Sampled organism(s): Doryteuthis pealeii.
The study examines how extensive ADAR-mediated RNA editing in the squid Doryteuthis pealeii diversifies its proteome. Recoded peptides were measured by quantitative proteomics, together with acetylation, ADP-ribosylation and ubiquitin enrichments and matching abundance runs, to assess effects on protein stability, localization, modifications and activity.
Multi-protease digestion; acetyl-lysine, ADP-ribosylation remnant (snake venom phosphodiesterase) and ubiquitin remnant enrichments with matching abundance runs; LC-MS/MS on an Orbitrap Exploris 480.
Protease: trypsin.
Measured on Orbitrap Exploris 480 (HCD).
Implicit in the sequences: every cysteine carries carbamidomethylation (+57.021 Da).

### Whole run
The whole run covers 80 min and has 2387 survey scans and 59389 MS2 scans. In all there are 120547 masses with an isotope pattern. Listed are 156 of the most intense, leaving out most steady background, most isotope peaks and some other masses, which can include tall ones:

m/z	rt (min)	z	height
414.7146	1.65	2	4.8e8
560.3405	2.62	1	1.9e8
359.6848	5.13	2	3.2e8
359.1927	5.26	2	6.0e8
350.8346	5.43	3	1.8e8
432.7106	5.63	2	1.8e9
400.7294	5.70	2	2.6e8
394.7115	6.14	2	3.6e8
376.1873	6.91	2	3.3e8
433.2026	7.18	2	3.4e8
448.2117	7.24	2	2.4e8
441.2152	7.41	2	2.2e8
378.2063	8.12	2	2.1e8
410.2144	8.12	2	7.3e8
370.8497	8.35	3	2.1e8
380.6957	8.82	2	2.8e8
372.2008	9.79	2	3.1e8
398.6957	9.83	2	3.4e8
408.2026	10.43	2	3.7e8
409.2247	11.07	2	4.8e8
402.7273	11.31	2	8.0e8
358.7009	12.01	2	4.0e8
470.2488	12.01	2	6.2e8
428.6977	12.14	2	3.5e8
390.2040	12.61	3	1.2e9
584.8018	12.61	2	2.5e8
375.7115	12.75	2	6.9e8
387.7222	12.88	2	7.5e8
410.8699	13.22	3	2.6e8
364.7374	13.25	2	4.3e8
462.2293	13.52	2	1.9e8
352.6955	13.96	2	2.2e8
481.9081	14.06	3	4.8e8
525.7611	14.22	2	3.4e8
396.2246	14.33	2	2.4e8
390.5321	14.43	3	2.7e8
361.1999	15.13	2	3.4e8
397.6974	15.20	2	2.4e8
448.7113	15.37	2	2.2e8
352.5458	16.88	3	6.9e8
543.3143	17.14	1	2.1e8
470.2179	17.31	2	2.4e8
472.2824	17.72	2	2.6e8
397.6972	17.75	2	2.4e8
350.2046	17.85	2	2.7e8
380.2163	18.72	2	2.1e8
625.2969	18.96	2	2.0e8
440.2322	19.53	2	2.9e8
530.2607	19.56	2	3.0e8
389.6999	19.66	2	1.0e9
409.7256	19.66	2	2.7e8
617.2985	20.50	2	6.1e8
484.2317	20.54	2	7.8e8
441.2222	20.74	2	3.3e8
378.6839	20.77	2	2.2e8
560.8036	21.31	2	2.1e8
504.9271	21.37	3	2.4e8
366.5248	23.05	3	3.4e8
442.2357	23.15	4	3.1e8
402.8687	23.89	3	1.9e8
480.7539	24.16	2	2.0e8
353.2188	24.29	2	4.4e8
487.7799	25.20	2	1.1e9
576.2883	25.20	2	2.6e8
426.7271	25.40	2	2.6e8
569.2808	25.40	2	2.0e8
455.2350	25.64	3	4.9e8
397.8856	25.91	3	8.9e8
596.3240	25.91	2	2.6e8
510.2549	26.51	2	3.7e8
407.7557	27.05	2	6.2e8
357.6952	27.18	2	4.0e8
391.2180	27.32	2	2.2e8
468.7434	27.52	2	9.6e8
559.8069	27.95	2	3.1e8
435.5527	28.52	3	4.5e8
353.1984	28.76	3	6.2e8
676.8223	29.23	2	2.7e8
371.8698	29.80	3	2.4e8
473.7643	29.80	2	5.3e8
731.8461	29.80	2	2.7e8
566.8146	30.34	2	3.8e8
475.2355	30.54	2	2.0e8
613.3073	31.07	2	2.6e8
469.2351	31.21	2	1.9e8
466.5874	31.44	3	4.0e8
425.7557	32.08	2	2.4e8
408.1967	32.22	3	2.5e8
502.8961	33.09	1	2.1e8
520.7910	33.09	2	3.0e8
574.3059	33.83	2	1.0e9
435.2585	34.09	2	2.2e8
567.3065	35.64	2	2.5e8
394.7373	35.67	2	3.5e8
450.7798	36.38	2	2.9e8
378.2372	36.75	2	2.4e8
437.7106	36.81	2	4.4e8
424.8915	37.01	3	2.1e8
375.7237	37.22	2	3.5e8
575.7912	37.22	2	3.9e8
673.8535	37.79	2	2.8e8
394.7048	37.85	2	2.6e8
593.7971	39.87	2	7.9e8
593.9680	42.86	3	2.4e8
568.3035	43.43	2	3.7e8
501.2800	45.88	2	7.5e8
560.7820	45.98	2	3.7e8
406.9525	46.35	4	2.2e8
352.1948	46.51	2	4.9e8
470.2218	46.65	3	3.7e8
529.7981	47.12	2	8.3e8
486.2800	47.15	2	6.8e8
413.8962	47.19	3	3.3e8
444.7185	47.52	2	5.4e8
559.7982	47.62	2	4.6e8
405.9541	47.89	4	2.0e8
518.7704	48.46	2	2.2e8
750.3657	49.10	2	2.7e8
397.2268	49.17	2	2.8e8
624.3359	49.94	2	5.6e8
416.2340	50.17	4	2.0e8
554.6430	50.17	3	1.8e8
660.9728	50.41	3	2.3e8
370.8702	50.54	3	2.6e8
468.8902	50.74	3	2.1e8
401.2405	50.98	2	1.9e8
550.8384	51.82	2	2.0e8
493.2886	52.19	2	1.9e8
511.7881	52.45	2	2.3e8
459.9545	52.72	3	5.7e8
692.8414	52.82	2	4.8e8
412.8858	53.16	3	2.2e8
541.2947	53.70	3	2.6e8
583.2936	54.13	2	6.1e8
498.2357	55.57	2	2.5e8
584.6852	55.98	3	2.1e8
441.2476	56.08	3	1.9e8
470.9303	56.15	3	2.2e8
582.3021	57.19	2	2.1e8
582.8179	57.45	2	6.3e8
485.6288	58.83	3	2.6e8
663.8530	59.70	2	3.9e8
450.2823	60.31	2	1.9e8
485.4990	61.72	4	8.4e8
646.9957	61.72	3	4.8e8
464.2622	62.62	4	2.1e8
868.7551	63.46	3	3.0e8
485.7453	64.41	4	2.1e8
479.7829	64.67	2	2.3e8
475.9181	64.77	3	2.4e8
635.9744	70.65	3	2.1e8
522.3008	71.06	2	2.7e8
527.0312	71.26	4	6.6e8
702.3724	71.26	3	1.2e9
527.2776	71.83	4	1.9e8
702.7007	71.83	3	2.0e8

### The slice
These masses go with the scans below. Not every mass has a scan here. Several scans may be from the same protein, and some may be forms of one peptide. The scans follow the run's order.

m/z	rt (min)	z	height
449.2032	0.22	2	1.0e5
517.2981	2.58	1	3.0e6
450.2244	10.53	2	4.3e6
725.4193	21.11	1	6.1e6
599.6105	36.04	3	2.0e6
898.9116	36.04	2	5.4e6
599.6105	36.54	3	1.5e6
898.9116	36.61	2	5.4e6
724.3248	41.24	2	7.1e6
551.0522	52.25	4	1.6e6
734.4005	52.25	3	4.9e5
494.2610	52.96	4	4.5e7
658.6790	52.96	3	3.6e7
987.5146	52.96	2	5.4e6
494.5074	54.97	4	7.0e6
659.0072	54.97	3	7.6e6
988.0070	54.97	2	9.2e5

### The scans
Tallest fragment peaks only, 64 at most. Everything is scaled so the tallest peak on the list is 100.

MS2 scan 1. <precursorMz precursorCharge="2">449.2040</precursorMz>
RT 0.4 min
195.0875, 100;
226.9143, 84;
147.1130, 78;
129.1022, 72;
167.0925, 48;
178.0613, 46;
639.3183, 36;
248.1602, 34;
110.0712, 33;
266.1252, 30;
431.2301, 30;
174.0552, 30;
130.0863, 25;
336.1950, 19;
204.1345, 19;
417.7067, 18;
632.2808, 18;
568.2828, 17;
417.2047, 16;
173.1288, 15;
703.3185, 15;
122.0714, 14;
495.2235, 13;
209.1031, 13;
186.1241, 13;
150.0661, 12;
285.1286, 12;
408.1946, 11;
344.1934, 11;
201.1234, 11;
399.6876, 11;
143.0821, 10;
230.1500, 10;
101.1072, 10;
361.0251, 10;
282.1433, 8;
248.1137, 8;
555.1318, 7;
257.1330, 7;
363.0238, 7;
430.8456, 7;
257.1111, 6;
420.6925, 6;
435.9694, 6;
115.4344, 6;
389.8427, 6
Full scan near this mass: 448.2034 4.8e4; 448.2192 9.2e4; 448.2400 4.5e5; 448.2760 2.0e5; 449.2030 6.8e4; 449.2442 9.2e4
Peptide call: GHAHSGM(ox)GK
Confidence: secure, 99%
Protein: Synapsin-1 (O76323, Doryteuthis pealeii)
Annotation: 101.11 = immonium K | 110.07 = immonium H | 129.10 = y(1)-H2O | 130.09 = y(1)-NH3 | 147.11 = y(1) | 167.09 = a(2) | 186.12 = y(2)-H2O | 195.09 = b(2) | 204.13 = y(2) | 248.11 = y(5)^2 | 266.13 = b(3) | 344.19 = y(4)-CH4SO | 408.19 = y(4) | 417.20 = precursor-CH4SO^2 | 420.69 = y(8)^2 | 495.22 = y(5) | 568.28 = y(6)-CH4SO | 632.28 = y(6) | 639.32 = y(7)-CH4SO | 703.32 = y(7)

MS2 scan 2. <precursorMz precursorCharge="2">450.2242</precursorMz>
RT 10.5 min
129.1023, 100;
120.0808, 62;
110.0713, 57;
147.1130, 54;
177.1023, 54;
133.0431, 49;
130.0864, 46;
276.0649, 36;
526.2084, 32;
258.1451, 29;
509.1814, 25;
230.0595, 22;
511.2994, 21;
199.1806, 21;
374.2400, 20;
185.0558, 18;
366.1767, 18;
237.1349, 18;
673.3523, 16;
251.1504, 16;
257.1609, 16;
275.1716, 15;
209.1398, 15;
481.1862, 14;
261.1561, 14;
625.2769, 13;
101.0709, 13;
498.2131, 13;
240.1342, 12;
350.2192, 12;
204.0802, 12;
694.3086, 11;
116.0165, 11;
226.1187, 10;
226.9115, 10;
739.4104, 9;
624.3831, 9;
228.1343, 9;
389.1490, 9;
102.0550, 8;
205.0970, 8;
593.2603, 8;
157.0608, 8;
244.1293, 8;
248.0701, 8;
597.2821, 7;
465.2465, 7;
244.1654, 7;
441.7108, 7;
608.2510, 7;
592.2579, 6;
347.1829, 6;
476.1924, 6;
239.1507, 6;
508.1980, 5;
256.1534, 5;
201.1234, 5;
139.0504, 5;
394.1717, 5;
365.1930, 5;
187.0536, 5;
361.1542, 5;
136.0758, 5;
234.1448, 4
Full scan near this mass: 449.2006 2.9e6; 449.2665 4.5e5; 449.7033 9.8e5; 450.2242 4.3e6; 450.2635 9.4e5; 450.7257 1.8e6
Peptide call: CDIHVQK
Confidence: secure, 99%
Protein: Synapsin-1 (O76323, Doryteuthis pealeii)
Annotation: 101.07 = immonium Q | 110.07 = immonium H | 129.10 = y(1)-H2O | 130.09 = y(1)-NH3 | 133.04 = a(1) | 147.11 = y(1) | 248.07 = a(2) | 256.15 = y(4)^2 | 257.16 = y(2)-H2O | 258.15 = y(2)-NH3 | 275.17 = y(2) | 276.06 = b(2) | 350.22 = int IHV | 361.15 = a(3) | 365.19 = int HVQ | 366.18 = int DIH | 374.24 = y(3) | 389.15 = b(3) | 441.71 = precursor-NH3^2 | 465.25 = int DIHV | 498.21 = a(4) | 508.20 = b(4)-H2O | 511.30 = y(4) | 526.21 = b(4) | 597.28 = a(5) | 624.38 = y(5) | 625.28 = b(5) | 739.41 = y(6)

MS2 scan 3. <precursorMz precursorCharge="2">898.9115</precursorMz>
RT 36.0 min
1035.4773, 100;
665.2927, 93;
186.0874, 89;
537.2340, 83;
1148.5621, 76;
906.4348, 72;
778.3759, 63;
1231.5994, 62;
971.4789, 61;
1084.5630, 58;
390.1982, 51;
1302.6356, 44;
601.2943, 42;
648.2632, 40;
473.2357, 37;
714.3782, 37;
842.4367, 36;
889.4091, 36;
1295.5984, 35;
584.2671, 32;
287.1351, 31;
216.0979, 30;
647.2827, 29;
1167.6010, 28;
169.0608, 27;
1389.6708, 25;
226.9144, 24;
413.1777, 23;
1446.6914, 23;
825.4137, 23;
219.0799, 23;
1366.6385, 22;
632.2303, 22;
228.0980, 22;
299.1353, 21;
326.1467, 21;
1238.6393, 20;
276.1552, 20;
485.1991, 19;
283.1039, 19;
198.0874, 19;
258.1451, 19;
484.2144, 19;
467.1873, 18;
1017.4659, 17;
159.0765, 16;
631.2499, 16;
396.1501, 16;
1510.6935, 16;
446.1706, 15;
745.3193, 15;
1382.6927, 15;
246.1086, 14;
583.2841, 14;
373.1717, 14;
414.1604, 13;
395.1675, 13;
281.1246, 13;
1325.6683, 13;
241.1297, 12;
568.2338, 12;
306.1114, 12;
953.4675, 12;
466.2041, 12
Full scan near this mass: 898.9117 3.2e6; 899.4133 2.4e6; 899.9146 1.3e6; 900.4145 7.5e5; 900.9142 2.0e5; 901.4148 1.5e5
Peptide call: ANTGSAM(ox)LEQIQM(ox)NEK
Confidence: secure, 99%
Protein: Synapsin-1 (O76323, Doryteuthis pealeii)
Annotation: 159.08 = int TG | 169.06 = b(2)-NH3 | 186.09 = b(2) | 198.09 = int NT-H2O | 216.10 = int NT | 219.08 = int AM(ox) | 228.10 = int TGS-H2O | 246.11 = int TGS | 258.15 = y(2)-H2O | 276.16 = y(2) | 287.14 = b(3) | 306.11 = int SAM(ox) | 326.15 = b(4)-H2O | 373.17 = y(3)-NH3 | 390.20 = y(3) | 413.18 = b(5)-H2O | 414.16 = b(5)-NH3 | 473.24 = y(4)-CH4SO | 484.21 = b(6)-H2O | 485.20 = b(6)-NH3 | 537.23 = y(4) | 601.29 = y(5)-CH4SO | 631.25 = b(7)-H2O | 632.23 = b(7)-NH3 | 647.28 = y(5)-H2O | 648.26 = y(5)-NH3 | 665.29 = y(5) | 714.38 = y(6)-CH4SO | 745.32 = b(8)-NH3 | 778.38 = y(6) | 842.44 = y(7)-CH4SO | 889.41 = y(7)-NH3 | 906.43 = y(7) | 971.48 = y(8)-CH4SO | 1017.47 = y(8)-H2O | 1035.48 = y(8) | 1084.56 = y(9)-CH4SO | 1148.56 = y(9) | 1231.60 = y(10)-CH4SO | 1295.60 = y(10) | 1302.64 = y(11)-CH4SO | 1366.64 = y(11) | 1389.67 = y(12)-CH4SO | 1446.69 = y(13)-CH4SO | 1510.69 = y(13)

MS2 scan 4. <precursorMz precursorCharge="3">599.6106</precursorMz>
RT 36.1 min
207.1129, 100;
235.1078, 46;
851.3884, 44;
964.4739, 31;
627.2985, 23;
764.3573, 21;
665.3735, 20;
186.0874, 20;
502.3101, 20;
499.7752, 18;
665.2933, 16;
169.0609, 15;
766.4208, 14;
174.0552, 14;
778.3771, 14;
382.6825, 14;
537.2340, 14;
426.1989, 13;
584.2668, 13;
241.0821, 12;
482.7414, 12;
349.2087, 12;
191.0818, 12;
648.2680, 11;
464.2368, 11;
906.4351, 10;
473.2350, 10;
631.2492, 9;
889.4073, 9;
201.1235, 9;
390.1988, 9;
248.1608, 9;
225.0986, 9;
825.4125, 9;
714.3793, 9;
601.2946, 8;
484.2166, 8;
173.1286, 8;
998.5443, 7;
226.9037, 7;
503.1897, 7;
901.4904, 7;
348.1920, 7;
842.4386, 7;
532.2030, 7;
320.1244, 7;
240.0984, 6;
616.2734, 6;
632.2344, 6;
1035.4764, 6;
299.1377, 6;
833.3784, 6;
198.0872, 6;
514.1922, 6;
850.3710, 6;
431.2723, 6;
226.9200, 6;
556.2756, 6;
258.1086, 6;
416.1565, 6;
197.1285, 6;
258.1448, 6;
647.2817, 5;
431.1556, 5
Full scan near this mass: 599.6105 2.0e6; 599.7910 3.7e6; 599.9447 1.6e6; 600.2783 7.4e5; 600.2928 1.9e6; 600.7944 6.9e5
The same neutral mass as scan 3, at another charge and at about the same time. Recurring here: that scan's b(2), y(3), y(4), y(5), y(6), y(7) and y(8).
Peptide call: ANTGSAM(ox)LEQIQM(ox)NEK
Confidence: probable, 90%
Protein: Synapsin-1 (O76323, Doryteuthis pealeii)
Annotation: 169.06 = b(2)-NH3 | 186.09 = b(2) | 258.14 = y(2)-H2O | 390.20 = y(3) | 473.24 = y(4)-CH4SO | 484.22 = b(6)-H2O | 537.23 = y(4) | 601.29 = y(5)-CH4SO | 631.25 = b(7)-H2O | 632.23 = b(7)-NH3 | 647.28 = y(5)-H2O | 648.27 = y(5)-NH3 | 665.29 = y(5) | 714.38 = y(6)-CH4SO | 778.38 = y(6) | 842.44 = y(7)-CH4SO | 889.41 = y(7)-NH3 | 906.44 = y(7) | 1035.48 = y(8)

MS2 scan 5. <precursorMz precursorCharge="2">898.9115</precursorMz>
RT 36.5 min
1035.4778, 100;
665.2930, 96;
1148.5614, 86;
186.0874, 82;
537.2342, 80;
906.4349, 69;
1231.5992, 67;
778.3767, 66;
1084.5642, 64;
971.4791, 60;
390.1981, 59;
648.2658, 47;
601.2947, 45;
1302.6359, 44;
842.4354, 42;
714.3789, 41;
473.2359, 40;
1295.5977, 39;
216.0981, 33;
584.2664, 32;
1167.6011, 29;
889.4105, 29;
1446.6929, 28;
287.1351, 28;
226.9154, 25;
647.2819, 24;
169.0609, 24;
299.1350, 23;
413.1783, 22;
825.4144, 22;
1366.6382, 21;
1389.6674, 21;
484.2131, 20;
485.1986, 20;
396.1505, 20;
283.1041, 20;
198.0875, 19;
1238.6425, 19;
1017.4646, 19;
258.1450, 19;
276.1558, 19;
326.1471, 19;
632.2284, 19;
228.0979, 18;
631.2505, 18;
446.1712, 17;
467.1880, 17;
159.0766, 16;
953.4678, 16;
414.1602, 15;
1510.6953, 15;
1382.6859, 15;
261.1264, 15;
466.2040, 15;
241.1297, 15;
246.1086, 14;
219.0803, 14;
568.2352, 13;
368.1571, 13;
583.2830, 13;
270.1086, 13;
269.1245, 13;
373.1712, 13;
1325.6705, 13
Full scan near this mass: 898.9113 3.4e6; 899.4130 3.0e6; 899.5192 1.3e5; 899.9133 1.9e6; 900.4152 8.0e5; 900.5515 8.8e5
Same precursor as scan 3 and at about the same time. The peaks in common include scan 3's y(5), y(6), y(7), y(8), y(9), y(10), y(11) and y(13).
Peptide call: ANTGSAM(ox)LEQIQM(ox)NEK
Confidence: secure, 99%
Protein: Synapsin-1 (O76323, Doryteuthis pealeii)
Annotation: 159.08 = int TG | 169.06 = b(2)-NH3 | 186.09 = b(2) | 198.09 = int NT-H2O | 216.10 = int NT | 219.08 = int AM(ox) | 228.10 = int TGS-H2O | 246.11 = int TGS | 258.15 = y(2)-H2O | 261.13 = int M(ox)L | 269.12 = b(3)-H2O | 270.11 = b(3)-NH3 | 276.16 = y(2) | 287.14 = b(3) | 326.15 = b(4)-H2O | 373.17 = y(3)-NH3 | 390.20 = y(3) | 413.18 = b(5)-H2O | 414.16 = b(5)-NH3 | 473.24 = y(4)-CH4SO | 484.21 = b(6)-H2O | 485.20 = b(6)-NH3 | 537.23 = y(4) | 601.29 = y(5)-CH4SO | 631.25 = b(7)-H2O | 632.23 = b(7)-NH3 | 647.28 = y(5)-H2O | 648.27 = y(5)-NH3 | 665.29 = y(5) | 714.38 = y(6)-CH4SO | 778.38 = y(6) | 842.44 = y(7)-CH4SO | 889.41 = y(7)-NH3 | 906.43 = y(7) | 971.48 = y(8)-CH4SO | 1017.46 = y(8)-H2O | 1035.48 = y(8) | 1084.56 = y(9)-CH4SO | 1148.56 = y(9) | 1231.60 = y(10)-CH4SO | 1295.60 = y(10) | 1302.64 = y(11)-CH4SO | 1366.64 = y(11) | 1389.67 = y(12)-CH4SO | 1446.69 = y(13)-CH4SO | 1510.70 = y(13)

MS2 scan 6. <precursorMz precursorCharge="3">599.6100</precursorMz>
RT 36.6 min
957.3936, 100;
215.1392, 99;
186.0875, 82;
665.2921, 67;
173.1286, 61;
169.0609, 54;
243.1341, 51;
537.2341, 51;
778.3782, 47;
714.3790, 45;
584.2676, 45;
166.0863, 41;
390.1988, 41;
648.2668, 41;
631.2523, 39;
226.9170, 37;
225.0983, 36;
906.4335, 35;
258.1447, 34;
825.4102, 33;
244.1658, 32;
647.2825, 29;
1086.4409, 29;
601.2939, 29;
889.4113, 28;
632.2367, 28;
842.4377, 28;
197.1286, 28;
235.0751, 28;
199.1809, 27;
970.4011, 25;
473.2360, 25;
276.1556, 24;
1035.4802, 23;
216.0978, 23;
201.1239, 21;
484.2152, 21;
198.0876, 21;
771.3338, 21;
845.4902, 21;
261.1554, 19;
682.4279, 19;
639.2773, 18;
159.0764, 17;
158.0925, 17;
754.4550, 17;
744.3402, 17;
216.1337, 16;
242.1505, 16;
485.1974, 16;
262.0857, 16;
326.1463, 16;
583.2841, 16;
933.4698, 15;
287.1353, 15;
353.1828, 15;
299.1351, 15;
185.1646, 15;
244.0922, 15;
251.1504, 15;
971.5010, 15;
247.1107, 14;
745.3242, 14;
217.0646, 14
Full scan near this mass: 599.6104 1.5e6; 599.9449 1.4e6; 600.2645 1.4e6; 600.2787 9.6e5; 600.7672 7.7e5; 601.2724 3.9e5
The same neutral mass as scan 3, at another charge. The peaks in common include scan 3's b(3), y(2), y(3), y(4), y(5), y(6), y(7) and y(8).
Peptide call: ANTGSAM(ox)LEQIQM(ox)NEK
Confidence: secure, 99%
Protein: Synapsin-1 (O76323, Doryteuthis pealeii)
Annotation: 158.09 = a(2) | 169.06 = b(2)-NH3 | 186.09 = b(2) | 198.09 = int GSA-H2O | 216.10 = int GSA | 258.14 = y(2)-H2O | 276.16 = y(2) | 287.14 = b(3) | 326.15 = b(4)-H2O | 390.20 = y(3) | 473.24 = y(4)-CH4SO | 484.22 = b(6)-H2O | 485.20 = b(6)-NH3 | 537.23 = y(4) | 601.29 = y(5)-CH4SO | 631.25 = b(7)-H2O | 632.24 = b(7)-NH3 | 647.28 = y(5)-H2O | 648.27 = y(5)-NH3 | 665.29 = y(5) | 714.38 = y(6)-CH4SO | 744.34 = b(8)-H2O | 745.32 = b(8)-NH3 | 778.38 = y(6) | 842.44 = y(7)-CH4SO | 889.41 = y(7)-NH3 | 906.43 = y(7) | 1035.48 = y(8)

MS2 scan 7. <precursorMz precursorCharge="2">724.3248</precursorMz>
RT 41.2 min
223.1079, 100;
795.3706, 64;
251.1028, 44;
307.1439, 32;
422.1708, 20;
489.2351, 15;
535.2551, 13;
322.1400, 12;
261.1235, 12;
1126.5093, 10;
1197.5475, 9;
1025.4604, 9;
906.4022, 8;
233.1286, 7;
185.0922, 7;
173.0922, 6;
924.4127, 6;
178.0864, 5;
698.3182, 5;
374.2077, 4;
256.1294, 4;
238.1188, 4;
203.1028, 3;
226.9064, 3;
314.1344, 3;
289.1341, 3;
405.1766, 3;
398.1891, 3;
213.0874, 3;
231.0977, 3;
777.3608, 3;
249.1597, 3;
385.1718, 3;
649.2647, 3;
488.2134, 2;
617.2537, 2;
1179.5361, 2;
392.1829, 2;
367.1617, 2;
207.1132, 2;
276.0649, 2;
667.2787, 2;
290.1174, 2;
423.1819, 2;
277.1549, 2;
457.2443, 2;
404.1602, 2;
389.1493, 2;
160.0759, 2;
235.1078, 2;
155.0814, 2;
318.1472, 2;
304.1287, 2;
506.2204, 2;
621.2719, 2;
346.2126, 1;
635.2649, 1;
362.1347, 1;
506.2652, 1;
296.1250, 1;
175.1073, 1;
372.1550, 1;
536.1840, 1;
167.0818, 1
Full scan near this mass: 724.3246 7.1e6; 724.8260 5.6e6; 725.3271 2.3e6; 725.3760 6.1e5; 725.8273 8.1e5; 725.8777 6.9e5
Peptide call: SYATTEPYIDCK
Confidence: secure, 99%
Protein: Synapsin-1 (O76323, Doryteuthis pealeii)
Annotation: 155.08 = int AT-H2O | 173.09 = int AT | 175.11 = int TT-CO | 185.09 = int TT-H2O | 203.10 = int TT | 207.11 = int YA-CO | 213.09 = int TE-H2O | 223.11 = a(2) | 231.10 = int TE | 233.13 = int PY-CO | 235.11 = int YA | 249.16 = int YI-CO | 251.10 = b(2) | 261.12 = int PY | 276.06 = int DC | 277.15 = int YI | 289.13 = y(2)-H2O | 290.12 = y(2)-NH3 | 304.13 = b(3)-H2O | 307.14 = y(2) | 322.14 = b(3) | 374.21 = int PYI | 389.15 = int IDC | 392.18 = int YID | 398.19 = y(6)^2 | 404.16 = y(3)-H2O | 405.18 = b(4)-H2O | 422.17 = y(3) | 489.24 = int PYID | 506.22 = b(5)-H2O | 535.26 = y(4) | 635.26 = b(6)-H2O | 649.26 = int PYIDC | 698.32 = y(5) | 777.36 = y(6)-H2O | 795.37 = y(6) | 906.40 = y(7)-H2O | 924.41 = y(7) | 1025.46 = y(8) | 1126.51 = y(9) | 1179.54 = y(10)-H2O | 1197.55 = y(10)

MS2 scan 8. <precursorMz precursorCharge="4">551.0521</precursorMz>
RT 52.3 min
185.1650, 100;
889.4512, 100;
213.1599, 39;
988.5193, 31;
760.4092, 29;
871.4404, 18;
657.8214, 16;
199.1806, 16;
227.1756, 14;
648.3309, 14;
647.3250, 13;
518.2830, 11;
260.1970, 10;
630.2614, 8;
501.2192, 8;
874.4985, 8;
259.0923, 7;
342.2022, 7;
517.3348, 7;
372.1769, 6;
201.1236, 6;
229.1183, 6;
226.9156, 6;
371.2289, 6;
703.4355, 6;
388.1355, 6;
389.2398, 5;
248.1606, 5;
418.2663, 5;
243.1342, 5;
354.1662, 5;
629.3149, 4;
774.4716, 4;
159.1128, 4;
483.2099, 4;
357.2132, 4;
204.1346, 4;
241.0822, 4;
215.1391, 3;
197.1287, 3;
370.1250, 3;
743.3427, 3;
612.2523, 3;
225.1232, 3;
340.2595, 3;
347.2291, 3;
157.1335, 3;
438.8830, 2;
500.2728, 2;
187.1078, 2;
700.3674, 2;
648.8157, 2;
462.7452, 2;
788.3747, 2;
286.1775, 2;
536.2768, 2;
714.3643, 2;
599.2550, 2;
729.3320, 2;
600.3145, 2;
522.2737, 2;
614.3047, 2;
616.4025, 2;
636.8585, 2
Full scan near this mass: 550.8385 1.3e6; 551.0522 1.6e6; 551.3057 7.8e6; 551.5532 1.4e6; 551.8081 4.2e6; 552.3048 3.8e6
Peptide call: VKVDHHHAFQDIASVVAVTK
Confidence: probable, 90%
Protein: Synapsin-1 (O76323, Doryteuthis pealeii)
Annotation: 201.12 = y(4)-NH3^2 | 248.16 = y(2) | 347.23 = y(3) | 418.27 = y(4) | 438.88 = b(11)^3 | 462.75 = b(8)^2 | 517.33 = y(5) | 536.28 = b(9)^2 | 616.40 = y(6) | 648.82 = b(11)-H2O^2 | 657.82 = b(11)^2 | 703.44 = y(7) | 714.36 = b(12)^2 | 774.47 = y(8)

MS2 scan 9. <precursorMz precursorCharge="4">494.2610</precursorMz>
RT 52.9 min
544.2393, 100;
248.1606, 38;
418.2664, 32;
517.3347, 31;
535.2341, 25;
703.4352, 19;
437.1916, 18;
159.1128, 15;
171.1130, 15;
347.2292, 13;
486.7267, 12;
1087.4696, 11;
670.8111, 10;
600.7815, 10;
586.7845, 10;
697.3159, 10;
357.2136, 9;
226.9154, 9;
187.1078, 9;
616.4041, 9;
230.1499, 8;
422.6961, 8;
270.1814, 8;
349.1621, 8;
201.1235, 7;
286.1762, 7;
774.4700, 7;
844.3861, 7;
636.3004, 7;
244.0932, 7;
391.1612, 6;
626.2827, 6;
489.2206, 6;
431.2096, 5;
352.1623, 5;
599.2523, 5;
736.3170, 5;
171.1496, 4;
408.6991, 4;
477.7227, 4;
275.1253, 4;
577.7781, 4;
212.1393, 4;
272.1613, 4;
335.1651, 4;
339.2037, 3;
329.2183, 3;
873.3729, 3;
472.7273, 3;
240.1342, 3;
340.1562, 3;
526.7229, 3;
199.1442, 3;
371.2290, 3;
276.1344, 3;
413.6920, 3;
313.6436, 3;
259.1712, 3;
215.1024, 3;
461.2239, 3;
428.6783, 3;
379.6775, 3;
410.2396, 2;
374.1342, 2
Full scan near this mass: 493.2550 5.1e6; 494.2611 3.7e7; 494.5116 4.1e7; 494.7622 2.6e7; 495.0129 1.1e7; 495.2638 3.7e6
Compared with scan 8, the neutral mass is about 227.16 Da lighter. Shared peaks include that scan's y(2), y(3), y(4), y(5), y(6), y(7) and y(8). Moved by the same mass, divided by the ion's charge: that scan's b(8)^2 to 349.16 (b(6)^2 here), b(9)^2 to 422.70 (b(7)^2 here), b(11)^2 to 544.24 (b(9)^2 here), b(12)^2 to 600.78 (b(10)^2 here).
Peptide call: VDHHHAFQDIASVVAVTK
Confidence: secure, 99%
Protein: Synapsin-1 (O76323, Doryteuthis pealeii)
Annotation: 171.11 = int VA | 171.15 = int VV-CO | 187.11 = a(2) | 199.14 = int VV | 201.12 = y(4)-NH3^2 | 215.10 = b(2) | 230.15 = y(2)-H2O | 244.09 = int QD | 248.16 = y(2) | 259.17 = y(5)^2 | 270.18 = int VVA | 272.16 = int IAS | 275.13 = int HH | 276.13 = int FQ | 286.18 = int SVV | 313.64 = b(5)^2 | 329.22 = y(3)-H2O | 340.16 = b(6)-H2O^2 | 347.23 = y(3) | 349.16 = b(6)^2 | 352.16 = b(3) | 357.21 = int ASVV | 371.23 = int IASV | 391.16 = int FQD | 413.69 = b(7)-H2O^2 | 418.27 = y(4) | 422.70 = b(7)^2 | 461.22 = a(4) | 477.72 = b(8)-H2O^2 | 486.73 = b(8)^2 | 489.22 = b(4) | 517.33 = y(5) | 535.23 = b(9)-H2O^2 | 544.24 = b(9)^2 | 600.78 = b(10)^2 | 616.40 = y(6) | 626.28 = b(5) | 636.30 = b(11)^2 | 670.81 = b(12)-H2O^2 | 697.32 = b(6) | 703.44 = y(7) | 774.47 = y(8) | 844.39 = b(7) | 1087.47 = b(9)

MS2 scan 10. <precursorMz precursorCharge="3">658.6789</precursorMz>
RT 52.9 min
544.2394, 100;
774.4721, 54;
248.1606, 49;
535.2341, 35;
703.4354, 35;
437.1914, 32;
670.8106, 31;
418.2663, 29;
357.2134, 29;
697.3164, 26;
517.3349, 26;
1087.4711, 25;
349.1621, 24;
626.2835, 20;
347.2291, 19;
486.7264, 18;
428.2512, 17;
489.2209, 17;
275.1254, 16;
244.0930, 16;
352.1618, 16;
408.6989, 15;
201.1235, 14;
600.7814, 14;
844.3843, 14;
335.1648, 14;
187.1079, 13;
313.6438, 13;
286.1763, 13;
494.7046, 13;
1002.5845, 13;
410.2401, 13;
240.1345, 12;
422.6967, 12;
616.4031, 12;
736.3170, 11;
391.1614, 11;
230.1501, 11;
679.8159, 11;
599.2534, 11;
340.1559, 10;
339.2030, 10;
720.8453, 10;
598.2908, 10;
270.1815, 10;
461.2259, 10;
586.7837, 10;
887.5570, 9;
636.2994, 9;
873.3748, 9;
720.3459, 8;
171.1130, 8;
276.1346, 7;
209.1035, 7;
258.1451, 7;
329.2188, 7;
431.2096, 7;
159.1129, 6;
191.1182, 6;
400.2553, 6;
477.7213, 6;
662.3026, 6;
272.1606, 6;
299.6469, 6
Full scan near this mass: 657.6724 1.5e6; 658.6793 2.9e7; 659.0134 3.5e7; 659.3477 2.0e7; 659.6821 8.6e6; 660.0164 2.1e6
Same neutral mass as scan 9, at another charge and at about the same time. Recurring here: scan 9's b(11)^2, y(2), y(3), y(4), y(5), y(6), y(7) and y(8).
Peptide call: VDHHHAFQDIASVVAVTK
Confidence: secure, 99%
Protein: Synapsin-1 (O76323, Doryteuthis pealeii)
Annotation: 171.11 = int VA | 187.11 = a(2) | 201.12 = y(4)-NH3^2 | 209.10 = int HA | 230.15 = y(2)-H2O | 240.13 = int ASV-H2O | 244.09 = int QD | 248.16 = y(2) | 258.15 = int ASV | 270.18 = int VVA | 272.16 = int IAS | 275.13 = int HH | 276.13 = int FQ | 286.18 = int SVV | 313.64 = b(5)^2 | 329.22 = y(3)-H2O | 340.16 = b(6)-H2O^2 | 347.23 = y(3) | 349.16 = b(6)^2 | 352.16 = b(3) | 357.21 = int ASVV | 391.16 = int FQD | 400.26 = y(4)-H2O | 418.27 = y(4) | 422.70 = b(7)^2 | 461.23 = a(4) | 477.72 = b(8)-H2O^2 | 486.73 = b(8)^2 | 489.22 = b(4) | 517.33 = y(5) | 535.23 = b(9)-H2O^2 | 544.24 = b(9)^2 | 600.78 = b(10)^2 | 616.40 = y(6) | 626.28 = b(5) | 636.30 = b(11)^2 | 670.81 = b(12)-H2O^2 | 679.82 = b(12)^2 | 697.32 = b(6) | 703.44 = y(7) | 720.35 = b(13)-H2O^2 | 720.85 = b(13)-H2O^2+i | 774.47 = y(8) | 844.38 = b(7) | 887.56 = y(9) | 1002.58 = y(10) | 1087.47 = b(9)

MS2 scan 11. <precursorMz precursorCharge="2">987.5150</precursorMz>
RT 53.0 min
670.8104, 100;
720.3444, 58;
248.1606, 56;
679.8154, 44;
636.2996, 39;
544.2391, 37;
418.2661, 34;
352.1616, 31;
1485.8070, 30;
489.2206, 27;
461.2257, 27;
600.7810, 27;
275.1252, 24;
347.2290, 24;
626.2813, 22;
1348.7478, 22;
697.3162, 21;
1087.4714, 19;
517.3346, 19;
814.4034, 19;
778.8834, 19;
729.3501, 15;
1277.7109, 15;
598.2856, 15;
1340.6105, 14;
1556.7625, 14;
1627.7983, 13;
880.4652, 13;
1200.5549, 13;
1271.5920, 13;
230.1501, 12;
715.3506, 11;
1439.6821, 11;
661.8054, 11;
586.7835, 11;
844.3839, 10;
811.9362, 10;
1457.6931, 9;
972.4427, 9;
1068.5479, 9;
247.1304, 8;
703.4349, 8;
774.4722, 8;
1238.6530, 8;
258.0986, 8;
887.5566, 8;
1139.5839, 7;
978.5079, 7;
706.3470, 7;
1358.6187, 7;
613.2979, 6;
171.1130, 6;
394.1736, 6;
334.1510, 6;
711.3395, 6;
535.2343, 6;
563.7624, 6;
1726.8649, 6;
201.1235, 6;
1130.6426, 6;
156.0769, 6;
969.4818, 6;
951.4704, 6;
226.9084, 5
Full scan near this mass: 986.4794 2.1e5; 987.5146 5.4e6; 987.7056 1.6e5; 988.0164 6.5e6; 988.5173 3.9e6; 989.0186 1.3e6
The same neutral mass as scan 9, at another charge and at about the same time. Shared peaks include scan 9's b(10)^2, b(11)^2, y(2), y(3), y(4), y(5), y(7) and y(8).
Peptide call: VDHHHAFQDIASVVAVTK
Confidence: secure, 99%
Protein: Synapsin-1 (O76323, Doryteuthis pealeii)
Annotation: 171.11 = int VA | 201.12 = int VT | 230.15 = y(2)-H2O | 247.13 = int HH-CO | 248.16 = y(2) | 275.13 = int HH | 334.15 = b(3)-H2O | 347.23 = y(3) | 352.16 = b(3) | 418.27 = y(4) | 461.23 = a(4) | 489.22 = b(4) | 517.33 = y(5) | 535.23 = b(9)-H2O^2 | 544.24 = b(9)^2 | 598.29 = a(5) | 600.78 = b(10)^2 | 626.28 = b(5) | 636.30 = b(11)^2 | 670.81 = b(12)-H2O^2 | 679.82 = b(12)^2 | 697.32 = b(6) | 703.43 = y(7) | 720.34 = b(13)-H2O^2 | 729.35 = b(13)^2 | 774.47 = y(8) | 778.88 = b(14)^2 | 811.94 = y(15)^2 | 814.40 = b(15)^2 | 844.38 = b(7) | 880.47 = y(16)^2 | 887.56 = y(9) | 972.44 = b(8) | 978.51 = precursor-H2O^2 | 1087.47 = b(9) | 1130.64 = y(11) | 1200.55 = b(10) | 1271.59 = b(11) | 1277.71 = y(12) | 1340.61 = b(12)-H2O | 1348.75 = y(13) | 1358.62 = b(12) | 1439.68 = b(13)-H2O | 1457.69 = b(13) | 1485.81 = y(14) | 1556.76 = b(14) | 1627.80 = b(15) | 1726.86 = b(16)

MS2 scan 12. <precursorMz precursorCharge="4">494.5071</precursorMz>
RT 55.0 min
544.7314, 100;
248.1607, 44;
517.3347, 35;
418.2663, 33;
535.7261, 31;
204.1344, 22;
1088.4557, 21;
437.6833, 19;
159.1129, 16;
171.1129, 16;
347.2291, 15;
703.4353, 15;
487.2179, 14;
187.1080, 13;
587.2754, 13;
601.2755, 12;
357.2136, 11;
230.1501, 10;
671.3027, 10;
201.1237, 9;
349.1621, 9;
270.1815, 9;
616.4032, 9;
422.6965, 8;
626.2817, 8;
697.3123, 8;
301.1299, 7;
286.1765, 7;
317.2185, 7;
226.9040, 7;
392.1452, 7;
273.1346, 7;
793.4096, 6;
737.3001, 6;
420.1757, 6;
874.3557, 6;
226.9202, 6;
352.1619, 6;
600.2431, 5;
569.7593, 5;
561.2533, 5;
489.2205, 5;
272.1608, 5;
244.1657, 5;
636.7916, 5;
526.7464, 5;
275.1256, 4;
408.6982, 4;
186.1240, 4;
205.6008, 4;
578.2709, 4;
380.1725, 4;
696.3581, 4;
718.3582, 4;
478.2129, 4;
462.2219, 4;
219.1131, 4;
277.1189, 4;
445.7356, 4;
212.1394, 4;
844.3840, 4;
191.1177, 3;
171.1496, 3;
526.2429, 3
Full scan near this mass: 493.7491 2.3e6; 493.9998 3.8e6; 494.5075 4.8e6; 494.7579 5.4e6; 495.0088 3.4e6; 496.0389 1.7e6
Relative to scan 11, this peptide measures about 0.98 Da heavier. Recurring here: scan 11's b(5), b(6), b(7), y(2), y(3), y(4), y(5) and y(7). Moved by the same mass, divided by the ion's charge: scan 11's b(9) to 1088.46, b(9)^2 to 544.73, b(10)^2 to 601.28, b(11)^2 to 636.79.
Peptide call: VDHHHAFQ(deam)DIASVVAVTK
Confidence: secure, 99%
Protein: Synapsin-1 (O76323, Doryteuthis pealeii)
Annotation: 171.11 = int VA | 187.11 = a(2) | 191.12 = int AF-CO | 201.12 = y(4)-NH3^2 | 219.11 = int AF | 230.15 = y(2)-H2O | 248.16 = y(2) | 270.18 = int VVA | 272.16 = int IAS | 275.13 = int HH | 277.12 = int FQ(deam) | 286.18 = int SVV | 347.23 = y(3) | 349.16 = b(6)^2 | 352.16 = b(3) | 357.21 = int ASVV | 392.15 = int FQ(deam)D | 418.27 = y(4) | 422.70 = b(7)^2 | 478.21 = b(8)-H2O^2 | 487.22 = b(8)^2 | 489.22 = b(4) | 517.33 = y(5) | 535.73 = b(9)-H2O^2 | 544.73 = b(9)^2 | 601.28 = b(10)^2 | 616.40 = y(6) | 626.28 = b(5) | 636.79 = b(11)^2 | 671.30 = b(12)-H2O^2 | 697.31 = b(6) | 703.44 = y(7) | 844.38 = b(7) | 1088.46 = b(9)

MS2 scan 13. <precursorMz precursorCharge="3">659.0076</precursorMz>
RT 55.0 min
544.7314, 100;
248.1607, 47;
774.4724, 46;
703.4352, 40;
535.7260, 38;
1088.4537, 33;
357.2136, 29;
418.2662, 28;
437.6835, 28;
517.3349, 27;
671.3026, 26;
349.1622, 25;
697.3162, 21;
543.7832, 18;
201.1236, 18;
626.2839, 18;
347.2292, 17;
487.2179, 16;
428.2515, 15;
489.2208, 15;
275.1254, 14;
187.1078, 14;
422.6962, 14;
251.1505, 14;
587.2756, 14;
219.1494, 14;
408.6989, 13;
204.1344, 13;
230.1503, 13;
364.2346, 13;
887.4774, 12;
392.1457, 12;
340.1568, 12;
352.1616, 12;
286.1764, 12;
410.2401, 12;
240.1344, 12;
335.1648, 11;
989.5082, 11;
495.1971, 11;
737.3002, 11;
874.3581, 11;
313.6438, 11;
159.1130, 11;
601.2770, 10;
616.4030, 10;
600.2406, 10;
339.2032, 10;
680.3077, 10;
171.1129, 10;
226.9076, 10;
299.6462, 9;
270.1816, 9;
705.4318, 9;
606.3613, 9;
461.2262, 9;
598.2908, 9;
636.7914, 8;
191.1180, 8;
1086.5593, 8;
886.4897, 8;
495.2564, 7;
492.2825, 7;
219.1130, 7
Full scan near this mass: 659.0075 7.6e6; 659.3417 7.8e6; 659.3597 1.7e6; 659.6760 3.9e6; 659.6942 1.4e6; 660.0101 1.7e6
The same neutral mass as scan 12, at another charge and at about the same time. Recurring here: that scan's b(10)^2, b(11)^2, y(2), y(3), y(4), y(5), y(6) and y(7).
Peptide call: VDHHHAFQ(deam)DIASVVAVTK
Confidence: secure, 98%
Protein: Synapsin-1 (O76323, Doryteuthis pealeii)
Annotation: 171.11 = int VA | 187.11 = a(2) | 191.12 = int AF-CO | 201.12 = y(4)-NH3^2 | 219.11 = int AF | 230.15 = y(2)-H2O | 248.16 = y(2) | 270.18 = int VVA | 275.13 = int HH | 286.18 = int SVV | 313.64 = b(5)^2 | 340.16 = b(6)-H2O^2 | 347.23 = y(3) | 349.16 = b(6)^2 | 352.16 = b(3) | 357.21 = int ASVV | 392.15 = int FQ(deam)D | 418.27 = y(4) | 422.70 = b(7)^2 | 461.23 = a(4) | 487.22 = b(8)^2 | 489.22 = b(4) | 517.33 = y(5) | 535.73 = b(9)-H2O^2 | 544.73 = b(9)^2 | 601.28 = b(10)^2 | 616.40 = y(6) | 626.28 = b(5) | 636.79 = b(11)^2 | 671.30 = b(12)-H2O^2 | 680.31 = b(12)^2 | 697.32 = b(6) | 703.44 = y(7) | 774.47 = y(8) | 1088.45 = b(9)

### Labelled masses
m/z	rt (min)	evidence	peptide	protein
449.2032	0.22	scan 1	GHAHSGM(ox)GK	Synapsin-1 (O76323)
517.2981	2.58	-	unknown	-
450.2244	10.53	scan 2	CDIHVQK	Synapsin-1 (O76323)
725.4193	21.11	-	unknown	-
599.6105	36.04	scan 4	ANTGSAM(ox)LEQIQM(ox)NEK	Synapsin-1 (O76323)
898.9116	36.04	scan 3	ANTGSAM(ox)LEQIQM(ox)NEK	Synapsin-1 (O76323)
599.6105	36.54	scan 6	ANTGSAM(ox)LEQIQM(ox)NEK	Synapsin-1 (O76323)
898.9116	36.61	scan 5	ANTGSAM(ox)LEQIQM(ox)NEK	Synapsin-1 (O76323)
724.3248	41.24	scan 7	SYATTEPYIDCK	Synapsin-1 (O76323)
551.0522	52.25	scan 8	VKVDHHHAFQDIASVVAVTK	Synapsin-1 (O76323)
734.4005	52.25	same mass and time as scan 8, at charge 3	VKVDHHHAFQDIASVVAVTK	Synapsin-1 (O76323)
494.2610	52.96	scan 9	VDHHHAFQDIASVVAVTK	Synapsin-1 (O76323)
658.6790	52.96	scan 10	VDHHHAFQDIASVVAVTK	Synapsin-1 (O76323)
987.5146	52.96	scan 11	VDHHHAFQDIASVVAVTK	Synapsin-1 (O76323)
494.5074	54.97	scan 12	VDHHHAFQ(deam)DIASVVAVTK	Synapsin-1 (O76323)
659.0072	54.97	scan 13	VDHHHAFQ(deam)DIASVVAVTK	Synapsin-1 (O76323)
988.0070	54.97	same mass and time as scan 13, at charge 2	VDHHHAFQ(deam)DIASVVAVTK	Synapsin-1 (O76323)

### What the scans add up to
- Scans 1, 2, 3, 4, 5, 6, 7, 8, 9, 10, 11, 12 and 13: 6 peptides of Synapsin-1 (O76323, Doryteuthis pealeii). These scans cover residues 248-295 and 314-329 of its 503 residues.